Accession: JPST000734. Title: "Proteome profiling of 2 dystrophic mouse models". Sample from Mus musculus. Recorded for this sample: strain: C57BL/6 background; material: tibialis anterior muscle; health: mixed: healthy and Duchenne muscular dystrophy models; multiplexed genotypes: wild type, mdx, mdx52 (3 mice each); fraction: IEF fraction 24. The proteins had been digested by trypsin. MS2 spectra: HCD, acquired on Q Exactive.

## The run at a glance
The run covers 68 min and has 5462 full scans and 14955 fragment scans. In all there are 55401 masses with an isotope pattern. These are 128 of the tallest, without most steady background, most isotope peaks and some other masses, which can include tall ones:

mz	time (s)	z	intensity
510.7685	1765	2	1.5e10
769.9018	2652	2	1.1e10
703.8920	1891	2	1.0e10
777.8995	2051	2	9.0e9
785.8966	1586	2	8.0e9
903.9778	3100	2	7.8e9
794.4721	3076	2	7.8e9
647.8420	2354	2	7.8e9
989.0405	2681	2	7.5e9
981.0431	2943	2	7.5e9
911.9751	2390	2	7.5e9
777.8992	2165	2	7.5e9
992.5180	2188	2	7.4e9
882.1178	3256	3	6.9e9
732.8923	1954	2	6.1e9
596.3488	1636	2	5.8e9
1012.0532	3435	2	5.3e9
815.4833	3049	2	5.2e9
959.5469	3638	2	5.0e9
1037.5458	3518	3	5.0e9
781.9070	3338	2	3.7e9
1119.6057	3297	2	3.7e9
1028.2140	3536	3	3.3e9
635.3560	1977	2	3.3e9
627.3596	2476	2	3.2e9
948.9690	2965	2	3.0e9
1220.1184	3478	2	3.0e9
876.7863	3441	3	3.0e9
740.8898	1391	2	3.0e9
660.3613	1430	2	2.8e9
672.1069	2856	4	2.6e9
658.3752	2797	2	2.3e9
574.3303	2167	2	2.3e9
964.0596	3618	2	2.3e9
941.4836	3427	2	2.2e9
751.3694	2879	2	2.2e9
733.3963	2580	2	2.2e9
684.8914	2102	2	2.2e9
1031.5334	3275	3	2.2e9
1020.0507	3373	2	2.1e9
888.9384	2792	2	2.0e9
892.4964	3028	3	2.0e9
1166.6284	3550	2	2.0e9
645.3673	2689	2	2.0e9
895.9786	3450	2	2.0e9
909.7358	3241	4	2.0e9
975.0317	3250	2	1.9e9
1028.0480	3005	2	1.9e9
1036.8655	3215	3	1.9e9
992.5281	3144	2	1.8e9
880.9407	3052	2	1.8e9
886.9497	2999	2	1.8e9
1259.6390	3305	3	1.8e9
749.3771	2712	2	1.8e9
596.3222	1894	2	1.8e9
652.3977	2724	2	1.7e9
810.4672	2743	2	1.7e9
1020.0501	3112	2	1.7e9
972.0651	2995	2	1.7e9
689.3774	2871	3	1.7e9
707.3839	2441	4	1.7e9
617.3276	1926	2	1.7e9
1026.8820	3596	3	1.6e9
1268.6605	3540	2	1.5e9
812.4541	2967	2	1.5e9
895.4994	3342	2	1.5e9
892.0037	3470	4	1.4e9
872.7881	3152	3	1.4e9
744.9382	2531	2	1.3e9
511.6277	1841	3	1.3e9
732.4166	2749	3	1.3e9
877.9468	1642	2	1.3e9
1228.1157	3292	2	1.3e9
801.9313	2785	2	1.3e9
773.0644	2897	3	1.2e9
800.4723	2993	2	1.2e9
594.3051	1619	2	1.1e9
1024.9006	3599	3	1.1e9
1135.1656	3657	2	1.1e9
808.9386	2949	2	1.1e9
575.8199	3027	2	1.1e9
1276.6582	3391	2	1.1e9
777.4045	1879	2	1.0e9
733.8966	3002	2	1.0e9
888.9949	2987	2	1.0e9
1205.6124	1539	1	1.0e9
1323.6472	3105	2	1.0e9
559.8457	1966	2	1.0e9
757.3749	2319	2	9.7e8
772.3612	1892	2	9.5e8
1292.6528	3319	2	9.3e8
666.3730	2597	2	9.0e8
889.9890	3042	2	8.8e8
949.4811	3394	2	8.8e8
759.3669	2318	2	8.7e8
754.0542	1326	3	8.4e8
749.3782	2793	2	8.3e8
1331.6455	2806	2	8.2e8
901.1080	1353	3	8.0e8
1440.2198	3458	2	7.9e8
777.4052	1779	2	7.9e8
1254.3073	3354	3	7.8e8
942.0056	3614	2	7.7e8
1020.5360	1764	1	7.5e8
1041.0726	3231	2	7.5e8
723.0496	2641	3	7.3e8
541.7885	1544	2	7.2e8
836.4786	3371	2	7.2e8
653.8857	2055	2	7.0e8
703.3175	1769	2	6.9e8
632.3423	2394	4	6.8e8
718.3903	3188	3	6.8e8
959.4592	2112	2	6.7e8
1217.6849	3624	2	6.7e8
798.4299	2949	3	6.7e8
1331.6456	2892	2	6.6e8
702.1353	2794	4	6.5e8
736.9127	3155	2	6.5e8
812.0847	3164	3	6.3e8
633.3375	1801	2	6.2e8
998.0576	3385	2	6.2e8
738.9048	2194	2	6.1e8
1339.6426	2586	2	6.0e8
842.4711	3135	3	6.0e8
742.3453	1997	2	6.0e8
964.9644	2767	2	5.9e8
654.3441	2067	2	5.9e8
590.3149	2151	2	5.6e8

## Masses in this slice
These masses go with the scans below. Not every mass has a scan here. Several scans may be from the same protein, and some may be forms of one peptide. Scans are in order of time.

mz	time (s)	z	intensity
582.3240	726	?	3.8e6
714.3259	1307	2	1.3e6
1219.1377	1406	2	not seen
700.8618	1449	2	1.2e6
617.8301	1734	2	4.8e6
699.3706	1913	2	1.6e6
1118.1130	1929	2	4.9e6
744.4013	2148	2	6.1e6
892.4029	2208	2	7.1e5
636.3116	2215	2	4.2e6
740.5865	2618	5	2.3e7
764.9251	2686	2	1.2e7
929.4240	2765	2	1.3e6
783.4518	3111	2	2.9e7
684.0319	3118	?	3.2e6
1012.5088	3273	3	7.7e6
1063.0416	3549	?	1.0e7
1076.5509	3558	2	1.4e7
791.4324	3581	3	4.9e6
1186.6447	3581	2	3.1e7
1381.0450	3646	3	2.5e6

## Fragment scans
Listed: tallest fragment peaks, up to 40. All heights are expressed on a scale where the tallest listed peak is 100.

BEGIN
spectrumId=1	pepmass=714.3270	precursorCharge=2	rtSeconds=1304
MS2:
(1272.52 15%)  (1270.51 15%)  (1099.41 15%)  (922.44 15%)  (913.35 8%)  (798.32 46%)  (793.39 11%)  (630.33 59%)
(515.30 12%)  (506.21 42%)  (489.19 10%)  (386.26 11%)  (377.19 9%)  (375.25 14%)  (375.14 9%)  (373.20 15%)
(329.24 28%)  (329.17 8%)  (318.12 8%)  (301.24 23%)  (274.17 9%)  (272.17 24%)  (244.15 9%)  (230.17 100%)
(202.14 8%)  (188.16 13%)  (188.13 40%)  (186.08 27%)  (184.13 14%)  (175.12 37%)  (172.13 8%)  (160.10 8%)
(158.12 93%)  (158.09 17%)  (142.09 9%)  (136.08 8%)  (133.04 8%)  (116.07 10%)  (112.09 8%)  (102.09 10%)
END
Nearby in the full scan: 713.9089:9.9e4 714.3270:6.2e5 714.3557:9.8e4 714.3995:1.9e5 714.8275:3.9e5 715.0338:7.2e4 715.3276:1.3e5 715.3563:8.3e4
Identified fragments: 230.17 intact tag, 630.33 b4, 798.32 y7, 506.21 y5, 175.12 y1, 329.24 b1, 301.24 a1, 158.09 y1-NH3, 922.44 b6, 1099.41 y10, 515.30 b3, 386.26 b2, 793.39 b5, 489.19 y5-NH3, 375.14 y3-NH3, 133.04 Imm-C(cam), 913.35 y8, 318.12 y2-NH3, 112.09 Imm-R-NH3, 136.08 Imm-Y
Hits:
1) (+229.16)-VGEDYEGGGC(+57.02)R, 0.99
Protein: Procollagen-lysine,2-oxoglutarate 5-dioxygenase 1 (Plod1, Q9R0E2)

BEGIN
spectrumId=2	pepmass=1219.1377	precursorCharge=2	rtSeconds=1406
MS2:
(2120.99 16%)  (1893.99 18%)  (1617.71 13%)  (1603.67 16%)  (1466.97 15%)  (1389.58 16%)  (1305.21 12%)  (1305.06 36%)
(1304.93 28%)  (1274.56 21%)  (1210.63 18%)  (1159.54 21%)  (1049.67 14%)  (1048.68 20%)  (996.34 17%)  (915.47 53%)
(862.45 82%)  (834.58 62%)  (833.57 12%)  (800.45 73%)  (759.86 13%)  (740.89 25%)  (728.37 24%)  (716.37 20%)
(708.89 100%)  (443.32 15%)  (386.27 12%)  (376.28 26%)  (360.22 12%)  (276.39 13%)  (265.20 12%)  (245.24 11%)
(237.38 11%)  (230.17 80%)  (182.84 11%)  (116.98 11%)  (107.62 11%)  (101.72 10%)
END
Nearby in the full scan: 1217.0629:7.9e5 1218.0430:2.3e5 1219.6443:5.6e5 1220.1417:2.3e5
Identified fragments: 230.17 intact tag, 800.45 b5, 834.58 y3, 915.47 b6, 376.28 y1, 1274.56 b9, 1159.54 b8, 1048.68 y5, 1210.63 prec-NH3++, 1603.67 b12, 1389.58 b10, 386.27 b1
Hits:
1) (+229.16)-RVAEDDEDDDVDTK(+229.16)K(+229.16), 0.99
Protein: Prothymosin alpha (Ptma, P26350)

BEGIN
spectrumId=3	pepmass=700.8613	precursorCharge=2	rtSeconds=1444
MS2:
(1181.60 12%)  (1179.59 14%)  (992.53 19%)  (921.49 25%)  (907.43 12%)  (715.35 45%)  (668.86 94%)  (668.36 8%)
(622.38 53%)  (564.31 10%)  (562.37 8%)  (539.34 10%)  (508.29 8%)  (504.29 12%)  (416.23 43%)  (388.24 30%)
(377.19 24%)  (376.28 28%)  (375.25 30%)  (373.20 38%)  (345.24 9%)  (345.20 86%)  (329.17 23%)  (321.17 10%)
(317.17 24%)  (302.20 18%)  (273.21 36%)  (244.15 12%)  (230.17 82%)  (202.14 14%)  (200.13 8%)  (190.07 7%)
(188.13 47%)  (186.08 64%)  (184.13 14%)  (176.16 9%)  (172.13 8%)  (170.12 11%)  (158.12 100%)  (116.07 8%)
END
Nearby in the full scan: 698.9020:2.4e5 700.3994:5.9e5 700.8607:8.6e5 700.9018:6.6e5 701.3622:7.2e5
Identified fragments: 668.86 prec-CH4SO++, 345.20 b1, 230.17 intact tag, 622.38 y3-CH4SO, 715.35 b5, 416.23 b2, 388.24 a2, 376.28 y1, 921.49 y6-CH4SO, 992.53 y7-CH4SO, 539.34 y2
Hits:
1) (+229.16)-DAPSDM(+15.99)YK(+229.16), 0.99
Protein: Calpain-3 (Capn3, Q64691)

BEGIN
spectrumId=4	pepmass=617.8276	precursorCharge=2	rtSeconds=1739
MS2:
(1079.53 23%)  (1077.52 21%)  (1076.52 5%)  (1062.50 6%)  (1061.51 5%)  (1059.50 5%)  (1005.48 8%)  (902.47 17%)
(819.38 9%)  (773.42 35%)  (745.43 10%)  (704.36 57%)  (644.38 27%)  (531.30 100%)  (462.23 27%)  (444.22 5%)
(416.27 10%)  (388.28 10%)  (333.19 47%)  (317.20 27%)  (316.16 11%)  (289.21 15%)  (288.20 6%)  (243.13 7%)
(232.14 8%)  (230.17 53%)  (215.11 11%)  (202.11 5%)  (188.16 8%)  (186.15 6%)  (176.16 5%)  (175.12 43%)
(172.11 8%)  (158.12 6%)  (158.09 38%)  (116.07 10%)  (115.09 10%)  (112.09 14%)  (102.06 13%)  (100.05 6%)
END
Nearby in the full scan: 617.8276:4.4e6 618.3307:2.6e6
Identified fragments: 531.30 b3, 704.36 y6, 230.17 intact tag, 333.19 y3, 175.12 y1, 158.09 y1-NH3, 773.42 b5, 644.38 b4, 462.23 y4, 317.20 b1, 902.47 b6, 289.21 a1, 112.09 Imm-R-NH3, 102.06 Imm-E, 215.11 y2-NH3, 316.16 y3-NH3, 416.27 b2, 388.28 a2, 745.43 a5, 819.38 y7, 232.14 y2, 243.13 int. LE, 444.22 y4-H2O
Hits:
1) (+229.16)-SVDLEETGR, 0.99
Protein: ATP synthase F(1) complex subunit alpha, mitochondrial (Atp5f1a, Q03265)

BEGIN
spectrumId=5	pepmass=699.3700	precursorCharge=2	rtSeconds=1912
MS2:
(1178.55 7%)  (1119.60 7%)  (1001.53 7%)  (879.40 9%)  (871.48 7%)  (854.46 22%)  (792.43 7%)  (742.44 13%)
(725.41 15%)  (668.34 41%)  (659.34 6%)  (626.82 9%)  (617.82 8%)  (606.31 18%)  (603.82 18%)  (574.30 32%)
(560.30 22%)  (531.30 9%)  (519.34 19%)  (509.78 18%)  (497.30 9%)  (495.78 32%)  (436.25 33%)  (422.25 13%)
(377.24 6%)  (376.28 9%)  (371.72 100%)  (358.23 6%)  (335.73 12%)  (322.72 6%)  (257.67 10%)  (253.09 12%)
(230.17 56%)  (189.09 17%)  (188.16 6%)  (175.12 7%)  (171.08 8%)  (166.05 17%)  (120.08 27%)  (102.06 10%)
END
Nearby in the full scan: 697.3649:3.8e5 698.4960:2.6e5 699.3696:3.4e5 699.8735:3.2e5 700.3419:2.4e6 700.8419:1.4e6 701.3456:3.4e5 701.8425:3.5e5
Identified fragments: 230.17 intact tag, 120.08 Imm-F, 519.34 y2, 606.31 b3, 376.28 y1, 879.40 b6, 792.43 y5, 377.24 b1
Hits:
1) (+229.16)-FNDGTDE(+14.02)K(+229.16), 0.40
2) another sequence or form, 0.60
Protein: ATP synthase F(1) complex subunit alpha, mitochondrial (Atp5f1a, Q03265), if the peptide is right

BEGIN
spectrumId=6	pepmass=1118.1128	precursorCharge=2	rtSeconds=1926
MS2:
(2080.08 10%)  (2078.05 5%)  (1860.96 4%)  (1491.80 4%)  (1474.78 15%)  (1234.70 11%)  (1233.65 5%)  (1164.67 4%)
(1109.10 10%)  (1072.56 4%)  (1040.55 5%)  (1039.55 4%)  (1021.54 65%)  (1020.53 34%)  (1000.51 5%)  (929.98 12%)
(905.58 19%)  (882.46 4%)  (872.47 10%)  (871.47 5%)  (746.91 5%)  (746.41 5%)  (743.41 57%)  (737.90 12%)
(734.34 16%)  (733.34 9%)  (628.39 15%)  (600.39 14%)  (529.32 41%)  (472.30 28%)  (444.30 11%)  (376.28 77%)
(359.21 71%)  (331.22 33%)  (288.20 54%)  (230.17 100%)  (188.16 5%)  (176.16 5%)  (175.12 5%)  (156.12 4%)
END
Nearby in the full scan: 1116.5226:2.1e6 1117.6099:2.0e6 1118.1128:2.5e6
Identified fragments: 230.17 intact tag, 376.28 y1, 359.21 b1, 743.41 b5, 529.32 b3, 331.22 a1, 472.30 b2, 905.58 y4, 1474.78 y9-NH3, 628.39 b4, 600.39 a4, 737.90 y9-NH3++, 929.98 b13++, 1234.70 y7, 444.30 a2, 1109.10 prec-NH3++, 872.47 b12++, 1000.51 b7, 746.91 y9++ isotope, 871.47 b6, 746.41 y9++, 1491.80 y9
Hits:
1) (+229.16)-ELGVDQEAEEGK(+229.16)DK(+229.16) via the M+1 peak, 0.99
Protein: Calpain-3 (Capn3, Q64691)

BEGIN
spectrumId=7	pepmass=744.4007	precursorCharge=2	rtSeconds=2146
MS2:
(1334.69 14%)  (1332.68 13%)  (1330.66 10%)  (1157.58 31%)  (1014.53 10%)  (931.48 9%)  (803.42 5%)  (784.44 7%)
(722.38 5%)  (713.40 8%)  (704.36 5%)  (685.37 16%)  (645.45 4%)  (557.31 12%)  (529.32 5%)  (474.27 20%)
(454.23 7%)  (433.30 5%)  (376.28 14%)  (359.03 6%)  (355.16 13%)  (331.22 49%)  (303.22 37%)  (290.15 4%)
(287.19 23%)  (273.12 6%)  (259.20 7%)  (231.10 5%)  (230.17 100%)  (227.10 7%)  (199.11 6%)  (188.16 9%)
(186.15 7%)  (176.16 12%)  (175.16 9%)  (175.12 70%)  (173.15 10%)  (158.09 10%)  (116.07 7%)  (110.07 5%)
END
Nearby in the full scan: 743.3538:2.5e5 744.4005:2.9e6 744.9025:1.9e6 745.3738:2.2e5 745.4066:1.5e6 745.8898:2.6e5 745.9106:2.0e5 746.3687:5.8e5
Identified fragments: 230.17 intact tag, 175.12 y1, 331.22 b1, 303.22 a1, 1157.58 y10, 474.27 y4, 685.37 b4, 355.16 int. PEQ, 557.31 b3, 158.09 y1-NH3, 1014.53 b7, 931.48 y8, 227.10 int. PE, 784.44 b5, 454.23 int. PEQV, 273.12 y2-NH3, 199.11 int. PE-CO, 803.42 y7, 529.32 a3, 231.10 int. TE, 704.36 y6, 290.15 y2
Hits:
1) (+229.16)-TPEQVTEIAN(+0.98)R, 0.99
Protein: Mitochondrial import inner membrane translocase subunit TIM50 (Timm50, Q9D880)

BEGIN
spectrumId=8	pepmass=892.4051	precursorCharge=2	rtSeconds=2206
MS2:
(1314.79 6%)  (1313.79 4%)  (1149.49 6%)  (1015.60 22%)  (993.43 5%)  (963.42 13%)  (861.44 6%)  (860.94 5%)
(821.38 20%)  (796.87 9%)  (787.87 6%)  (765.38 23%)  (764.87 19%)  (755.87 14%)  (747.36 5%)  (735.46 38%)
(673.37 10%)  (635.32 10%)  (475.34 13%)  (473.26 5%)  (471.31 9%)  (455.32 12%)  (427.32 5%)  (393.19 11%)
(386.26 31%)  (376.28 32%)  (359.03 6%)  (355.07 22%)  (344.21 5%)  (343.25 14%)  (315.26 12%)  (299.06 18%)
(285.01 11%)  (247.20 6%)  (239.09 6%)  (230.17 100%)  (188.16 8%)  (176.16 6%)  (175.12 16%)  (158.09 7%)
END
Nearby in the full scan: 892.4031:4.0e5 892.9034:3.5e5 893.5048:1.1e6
Identified fragments: 230.17 intact tag, 821.38 y7, 175.12 y1, 343.25 b1, 963.42 b6, 315.26 a1, 393.19 y3, 635.32 y5, 471.31 b2, 158.09 y1-NH3, 1149.49 b8, 993.43 y9
Hits:
1) (+229.16)-LQC(+57.02)C(+57.02)GDGELEMSR, 0.99
Protein: Proteasome activator complex subunit 4 (Psme4, Q5SSW2)

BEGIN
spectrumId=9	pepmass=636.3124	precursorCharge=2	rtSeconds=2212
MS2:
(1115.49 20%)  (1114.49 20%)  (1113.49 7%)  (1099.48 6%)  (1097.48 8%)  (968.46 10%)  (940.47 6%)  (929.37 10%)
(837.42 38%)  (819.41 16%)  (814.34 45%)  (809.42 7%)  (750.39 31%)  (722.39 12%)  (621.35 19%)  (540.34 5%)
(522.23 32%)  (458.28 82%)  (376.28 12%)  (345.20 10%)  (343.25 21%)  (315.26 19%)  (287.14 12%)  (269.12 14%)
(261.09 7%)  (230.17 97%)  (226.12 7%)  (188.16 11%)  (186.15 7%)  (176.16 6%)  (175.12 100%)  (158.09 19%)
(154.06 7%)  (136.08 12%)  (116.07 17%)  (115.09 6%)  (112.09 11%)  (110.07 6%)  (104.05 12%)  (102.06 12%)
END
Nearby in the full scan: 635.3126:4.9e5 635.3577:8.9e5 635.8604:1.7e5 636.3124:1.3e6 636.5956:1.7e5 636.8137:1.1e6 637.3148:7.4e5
Identified fragments: 175.12 y1, 230.17 intact tag, 458.28 b2, 814.34 y6, 837.42 b5, 522.23 y4, 750.39 b4, 343.25 b1, 621.35 b3, 315.26 a1, 158.09 y1-NH3, 819.41 b5-H2O, 287.14 y2-NH3, 104.05 Imm-M, 722.39 a4, 102.06 Imm-E, 136.08 Imm-Y, 112.09 Imm-R-NH3, 929.37 y7, 968.46 b6, 261.09 int. ME, 809.42 a5, 940.47 a6
Hits:
1) (+229.16)-LDYESMER, 0.99
Protein: FH1/FH2 domain-containing protein 1 (Fhod1, Q6P9Q4)

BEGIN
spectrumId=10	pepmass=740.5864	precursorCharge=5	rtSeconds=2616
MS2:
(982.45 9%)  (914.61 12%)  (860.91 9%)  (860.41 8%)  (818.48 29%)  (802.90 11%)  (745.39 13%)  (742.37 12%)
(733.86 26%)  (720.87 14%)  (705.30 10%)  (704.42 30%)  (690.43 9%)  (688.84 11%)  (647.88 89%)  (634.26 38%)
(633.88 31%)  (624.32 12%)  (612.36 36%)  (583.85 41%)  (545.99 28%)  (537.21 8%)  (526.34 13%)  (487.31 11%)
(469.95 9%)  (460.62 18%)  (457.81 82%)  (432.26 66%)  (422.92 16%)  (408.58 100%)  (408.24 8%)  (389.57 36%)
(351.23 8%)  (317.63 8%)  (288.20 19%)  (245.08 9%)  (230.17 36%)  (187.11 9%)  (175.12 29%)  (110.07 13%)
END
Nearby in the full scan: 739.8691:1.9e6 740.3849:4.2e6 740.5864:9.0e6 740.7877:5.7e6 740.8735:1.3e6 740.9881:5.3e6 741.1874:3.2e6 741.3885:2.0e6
Identified fragments: 408.58 b7+++, 647.88 b8++, 457.81 b4++, 432.26 b8+++, 583.85 b6++, 634.26 y5, 389.57 b6+++, 230.17 intact tag, 612.36 b7++, 704.42 b9++, 175.12 y1, 818.48 b11++, 545.99 b11+++, 110.07 Imm-H, 745.39 y11++, 526.34 b5++, 914.61 b4, 624.32 y9++, 802.90 y12++, 688.84 y10++, 487.31 int. EK(+229.16), 705.30 y6, 860.91 y13++ isotope, 245.08 int. DE, 982.45 y15++, 469.95 b9+++, 317.63 y5++, 351.23 b5+++, 860.41 y13++, 537.21 y4
Hits:
1) (+229.16)-VK(+229.16)LDHDGAILDVDEDDIEK(+229.16)ANAPSC(+57.02)DR via the M+1 peak, 0.99
Protein: Unconventional myosin-XVIIIa (Myo18a, Q9JMH9)

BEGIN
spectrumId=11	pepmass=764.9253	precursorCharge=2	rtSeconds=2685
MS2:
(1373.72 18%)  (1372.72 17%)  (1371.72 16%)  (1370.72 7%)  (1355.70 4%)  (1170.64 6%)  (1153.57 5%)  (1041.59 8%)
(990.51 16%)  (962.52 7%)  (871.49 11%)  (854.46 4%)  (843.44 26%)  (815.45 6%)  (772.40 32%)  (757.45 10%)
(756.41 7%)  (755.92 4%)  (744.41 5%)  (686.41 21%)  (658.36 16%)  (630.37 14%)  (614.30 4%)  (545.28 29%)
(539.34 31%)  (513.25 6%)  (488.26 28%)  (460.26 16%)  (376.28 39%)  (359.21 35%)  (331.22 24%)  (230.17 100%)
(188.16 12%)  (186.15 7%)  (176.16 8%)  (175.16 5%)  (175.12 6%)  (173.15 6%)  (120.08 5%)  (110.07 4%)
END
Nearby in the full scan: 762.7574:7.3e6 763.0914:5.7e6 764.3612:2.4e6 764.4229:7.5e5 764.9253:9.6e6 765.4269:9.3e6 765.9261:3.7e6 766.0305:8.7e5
Identified fragments: 230.17 intact tag, 376.28 y1, 359.21 b1, 772.40 b5, 539.34 y2, 545.28 b3, 488.26 b2, 843.44 b6, 331.22 a1, 686.41 y3, 460.26 a2, 990.51 b7, 658.36 b4, 630.37 a4, 871.49 y5, 757.45 y4, 1041.59 y7, 962.52 a7, 756.41 prec-NH3++, 815.45 a6, 1170.64 y8, 744.41 a5, 1153.57 b8, 120.08 Imm-F, 854.46 y5-NH3, 755.92 prec-H2O++
Hits:
1) (+229.16)-EEGLNAFYK(+229.16), 0.99
Protein: Solute carrier family 25 member 3 (Slc25a3, Q8VEM8)

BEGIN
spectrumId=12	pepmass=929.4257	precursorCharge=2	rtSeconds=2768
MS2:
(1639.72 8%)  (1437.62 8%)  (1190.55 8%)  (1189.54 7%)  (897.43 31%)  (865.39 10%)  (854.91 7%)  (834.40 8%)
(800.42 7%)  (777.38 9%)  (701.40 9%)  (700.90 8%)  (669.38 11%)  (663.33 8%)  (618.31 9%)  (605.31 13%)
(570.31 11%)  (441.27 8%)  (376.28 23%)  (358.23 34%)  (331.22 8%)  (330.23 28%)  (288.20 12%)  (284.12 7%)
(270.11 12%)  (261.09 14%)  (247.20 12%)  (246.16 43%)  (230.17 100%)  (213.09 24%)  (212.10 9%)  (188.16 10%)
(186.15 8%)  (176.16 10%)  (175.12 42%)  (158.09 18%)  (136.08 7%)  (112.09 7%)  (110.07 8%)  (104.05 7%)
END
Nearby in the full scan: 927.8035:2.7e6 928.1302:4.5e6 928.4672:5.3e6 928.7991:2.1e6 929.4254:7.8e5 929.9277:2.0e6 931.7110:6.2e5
Identified fragments: 230.17 intact tag, 246.16 y2, 175.12 y1, 358.23 b1, 897.43 prec-CH4SO++, 330.23 a1, 158.09 y1-NH3, 605.31 y5, 865.39 y7, 618.31 b3, 1190.55 b8-CH4SO isotope, 800.42 b5-CH4SO, 1189.54 b8-CH4SO, 112.09 Imm-R-NH3, 104.05 Imm-M
Hits:
1) (+229.16)-QMEVM(+15.99)EMEVMEAR, 0.95
Protein: Unconventional myosin-XVIIIa (Myo18a, Q9JMH9)

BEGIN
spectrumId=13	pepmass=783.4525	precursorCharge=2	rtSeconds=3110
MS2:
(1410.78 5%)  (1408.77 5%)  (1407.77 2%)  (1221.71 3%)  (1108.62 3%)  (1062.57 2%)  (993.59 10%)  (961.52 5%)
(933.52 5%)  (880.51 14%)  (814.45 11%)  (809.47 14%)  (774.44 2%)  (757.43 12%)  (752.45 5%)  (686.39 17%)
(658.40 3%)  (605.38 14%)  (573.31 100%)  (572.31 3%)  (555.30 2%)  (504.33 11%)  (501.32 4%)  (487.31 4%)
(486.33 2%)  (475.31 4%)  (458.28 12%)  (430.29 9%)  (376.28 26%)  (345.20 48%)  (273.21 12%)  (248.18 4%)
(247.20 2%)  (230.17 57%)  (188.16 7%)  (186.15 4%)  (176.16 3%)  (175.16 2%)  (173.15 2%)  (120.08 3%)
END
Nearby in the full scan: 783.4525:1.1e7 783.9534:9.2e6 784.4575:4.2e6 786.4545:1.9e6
Identified fragments: 573.31 b3, 230.17 intact tag, 345.20 b1, 376.28 y1, 686.39 b4, 605.38 y3, 880.51 y6, 809.47 y5, 458.28 b2, 757.43 b5, 814.45 b6, 504.33 y2, 993.59 y7, 430.29 a2, 933.52 a7, 961.52 b7, 752.45 y4, 487.31 y2-NH3, 120.08 Imm-F, 658.40 a4, 1108.62 y8, 1221.71 y9, 486.33 y2-H2O, 1062.57 b8, 774.44 prec-H2O++, 555.30 b3-H2O
Hits:
1) (+229.16)-DLDIAGFTQK(+229.16), 0.99
Protein: Unconventional myosin-XVIIIa (Myo18a, Q9JMH9)

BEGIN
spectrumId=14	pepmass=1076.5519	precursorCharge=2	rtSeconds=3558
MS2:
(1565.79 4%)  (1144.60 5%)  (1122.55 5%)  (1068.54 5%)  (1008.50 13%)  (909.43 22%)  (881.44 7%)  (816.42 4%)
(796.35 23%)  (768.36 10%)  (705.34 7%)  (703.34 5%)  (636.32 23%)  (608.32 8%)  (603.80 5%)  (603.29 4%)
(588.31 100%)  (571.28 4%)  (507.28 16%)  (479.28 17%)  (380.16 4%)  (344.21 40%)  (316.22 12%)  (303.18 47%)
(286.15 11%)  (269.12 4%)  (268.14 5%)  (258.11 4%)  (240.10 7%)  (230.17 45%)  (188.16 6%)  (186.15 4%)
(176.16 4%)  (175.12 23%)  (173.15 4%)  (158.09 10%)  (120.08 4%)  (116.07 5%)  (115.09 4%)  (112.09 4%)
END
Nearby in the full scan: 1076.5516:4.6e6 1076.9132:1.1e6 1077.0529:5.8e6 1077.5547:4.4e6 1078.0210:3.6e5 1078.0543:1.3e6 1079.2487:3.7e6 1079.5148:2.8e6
Identified fragments: 588.31 y5, 303.18 y2, 230.17 intact tag, 344.21 b1, 636.32 b3, 796.35 b4, 175.12 y1, 909.43 b5, 479.28 a2, 507.28 b2, 1008.50 b6, 316.22 a1, 286.15 y2-NH3, 158.09 y1-NH3, 768.36 a4, 608.32 a3, 881.44 a5, 240.10 int. EQ-H2O, 1144.60 y10, 703.34 y6, 1122.55 b7, 571.28 y5-NH3, 816.42 y7, 258.11 int. EQ, 112.09 Imm-R-NH3
Hits:
1) (+229.16)-NYEC(+57.02)LVNTLLDGVEQR, 0.99
Protein: Proteasome activator complex subunit 4 (Psme4, Q5SSW2)

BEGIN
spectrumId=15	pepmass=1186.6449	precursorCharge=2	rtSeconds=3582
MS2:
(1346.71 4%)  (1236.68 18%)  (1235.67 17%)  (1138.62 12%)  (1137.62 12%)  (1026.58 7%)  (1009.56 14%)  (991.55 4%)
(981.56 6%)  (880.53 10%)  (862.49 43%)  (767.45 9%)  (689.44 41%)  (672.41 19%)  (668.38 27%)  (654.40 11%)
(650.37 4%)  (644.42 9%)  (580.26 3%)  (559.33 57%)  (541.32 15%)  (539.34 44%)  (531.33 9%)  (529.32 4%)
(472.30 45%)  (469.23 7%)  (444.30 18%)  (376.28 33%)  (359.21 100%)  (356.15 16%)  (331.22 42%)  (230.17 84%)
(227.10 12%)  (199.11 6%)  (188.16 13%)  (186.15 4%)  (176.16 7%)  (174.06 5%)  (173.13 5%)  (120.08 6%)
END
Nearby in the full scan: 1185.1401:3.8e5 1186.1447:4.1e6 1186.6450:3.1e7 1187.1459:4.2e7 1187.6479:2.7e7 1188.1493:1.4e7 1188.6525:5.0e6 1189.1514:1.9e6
Identified fragments: 359.21 b1, 230.17 intact tag, 559.33 b3, 472.30 b2, 539.34 y2, 862.49 b5, 331.22 a1, 376.28 y1, 668.38 y3, 672.41 b4, 444.30 a2, 1236.68 y8 isotope, 1235.67 y8, 356.15 int. PEE, 541.32 b3-H2O, 1009.56 b6, 1138.62 y7, 1137.62 b7, 227.10 int. PE, 654.40 b4-H2O, 880.53 y5, 644.42 a4, 767.45 y4, 531.33 a3, 469.23 int. PEEL, 120.08 Imm-F, 199.11 int. PE-CO, 981.56 a6, 991.55 b6-H2O, 650.37 y3-H2O
Hits:
1) (+229.16)-EISLW(+3.99)FQPEELVEYK(+229.16), 0.90
Protein: Nucleoside diphosphate kinase A (Nme1, P15532)

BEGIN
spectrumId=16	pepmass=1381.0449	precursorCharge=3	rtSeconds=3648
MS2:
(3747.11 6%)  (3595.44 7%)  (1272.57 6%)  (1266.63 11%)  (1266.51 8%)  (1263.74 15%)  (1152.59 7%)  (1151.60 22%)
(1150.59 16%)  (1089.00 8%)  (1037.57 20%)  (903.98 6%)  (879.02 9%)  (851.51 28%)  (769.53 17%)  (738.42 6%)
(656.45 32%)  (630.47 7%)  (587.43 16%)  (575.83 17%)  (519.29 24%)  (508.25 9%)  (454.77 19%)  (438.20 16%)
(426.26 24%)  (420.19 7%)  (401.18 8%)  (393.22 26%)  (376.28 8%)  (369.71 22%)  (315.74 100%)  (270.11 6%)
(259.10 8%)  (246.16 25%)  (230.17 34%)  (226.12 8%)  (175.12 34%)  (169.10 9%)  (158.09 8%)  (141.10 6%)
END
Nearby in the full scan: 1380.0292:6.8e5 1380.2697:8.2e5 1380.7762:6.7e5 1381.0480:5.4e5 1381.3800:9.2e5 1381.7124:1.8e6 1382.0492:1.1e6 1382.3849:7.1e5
Identified fragments: 230.17 intact tag, 175.12 y1, 851.51 b3, 393.22 y3, 246.16 y2, 519.29 b5++, 426.26 b3++, 1151.60 y10 isotope, 369.71 b2++, 1037.57 b5, 454.77 b4++, 575.83 b6++, 1150.59 y10, 587.43 b1, 1263.74 b7, 508.25 y4, 169.10 int. PA, 226.12 int. PAG, 158.09 y1-NH3, 738.42 b2, 141.10 int. PA-CO
Hits:
1) (+229.16)-K(+229.16)C(+47.98)LGELIC(+57.02)TLNAANVPAGTEVVC(+57.02)APPTAYIDFAR, 0.40
2) another sequence or form, 0.60
Protein: Triosephosphate isomerase (Tpi1, P17751), if the peptide is right

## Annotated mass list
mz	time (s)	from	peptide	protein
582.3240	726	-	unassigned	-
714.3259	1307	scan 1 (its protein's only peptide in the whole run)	(+229.16)-VGEDYEGGGC(+57.02)R	Plod1 (rests on one peptide)
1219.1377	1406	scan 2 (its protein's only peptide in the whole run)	(+229.16)-RVAEDDEDDDVDTK(+229.16)K(+229.16)	Ptma (rests on one peptide)
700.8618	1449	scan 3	(+229.16)-DAPSDM(+15.99)YK(+229.16)	Capn3
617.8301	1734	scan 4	(+229.16)-SVDLEETGR	Atp5f1a
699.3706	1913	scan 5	(+229.16)-FNDGTDE(+14.02)K(+229.16) (only a guess)	Atp5f1a, if the peptide is right
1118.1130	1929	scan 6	(+229.16)-ELGVDQEAEEGK(+229.16)DK(+229.16) via the M+1 peak	Capn3
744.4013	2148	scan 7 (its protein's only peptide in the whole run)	(+229.16)-TPEQVTEIAN(+0.98)R	Timm50 (rests on one peptide)
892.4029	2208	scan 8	(+229.16)-LQC(+57.02)C(+57.02)GDGELEMSR	Psme4
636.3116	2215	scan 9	(+229.16)-LDYESMER	Fhod1
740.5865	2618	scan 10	(+229.16)-VK(+229.16)LDHDGAILDVDEDDIEK(+229.16)ANAPSC(+57.02)DR via the M+1 peak	Myo18a
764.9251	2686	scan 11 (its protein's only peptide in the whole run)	(+229.16)-EEGLNAFYK(+229.16)	Slc25a3 (rests on one peptide)
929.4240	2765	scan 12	(+229.16)-QMEVM(+15.99)EMEVMEAR	Myo18a
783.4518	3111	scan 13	(+229.16)-DLDIAGFTQK(+229.16)	Myo18a
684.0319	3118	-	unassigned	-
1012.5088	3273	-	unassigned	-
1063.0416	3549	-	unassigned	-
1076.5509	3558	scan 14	(+229.16)-NYEC(+57.02)LVNTLLDGVEQR	Psme4
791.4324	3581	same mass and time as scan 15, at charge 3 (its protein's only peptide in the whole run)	(+229.16)-EISLW(+3.99)FQPEELVEYK(+229.16)	Nme1 (rests on one peptide)
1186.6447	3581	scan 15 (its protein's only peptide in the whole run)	(+229.16)-EISLW(+3.99)FQPEELVEYK(+229.16)	Nme1 (rests on one peptide)
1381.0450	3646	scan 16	(+229.16)-K(+229.16)C(+47.98)LGELIC(+57.02)TLNAANVPAGTEVVC(+57.02)APPTAYIDFAR (only a guess)	Tpi1, if the peptide is right

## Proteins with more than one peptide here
- Scans 3 and 6: 2 peptides of Calpain-3 (Capn3, Q64691). These scans cover residues 243-250 and 614-627 of its 821 residues.
- Scans 8 and 14: 2 peptides of Proteasome activator complex subunit 4 (Psme4, Q5SSW2). These scans cover residues 795-807 and 1142-1157 of its 1843 residues.
- Scans 10, 12 and 13: 3 peptides of Unconventional myosin-XVIIIa (Myo18a, Q9JMH9). These scans cover residues 380-406, 1335-1347 and 1502-1511 of its 2050 residues.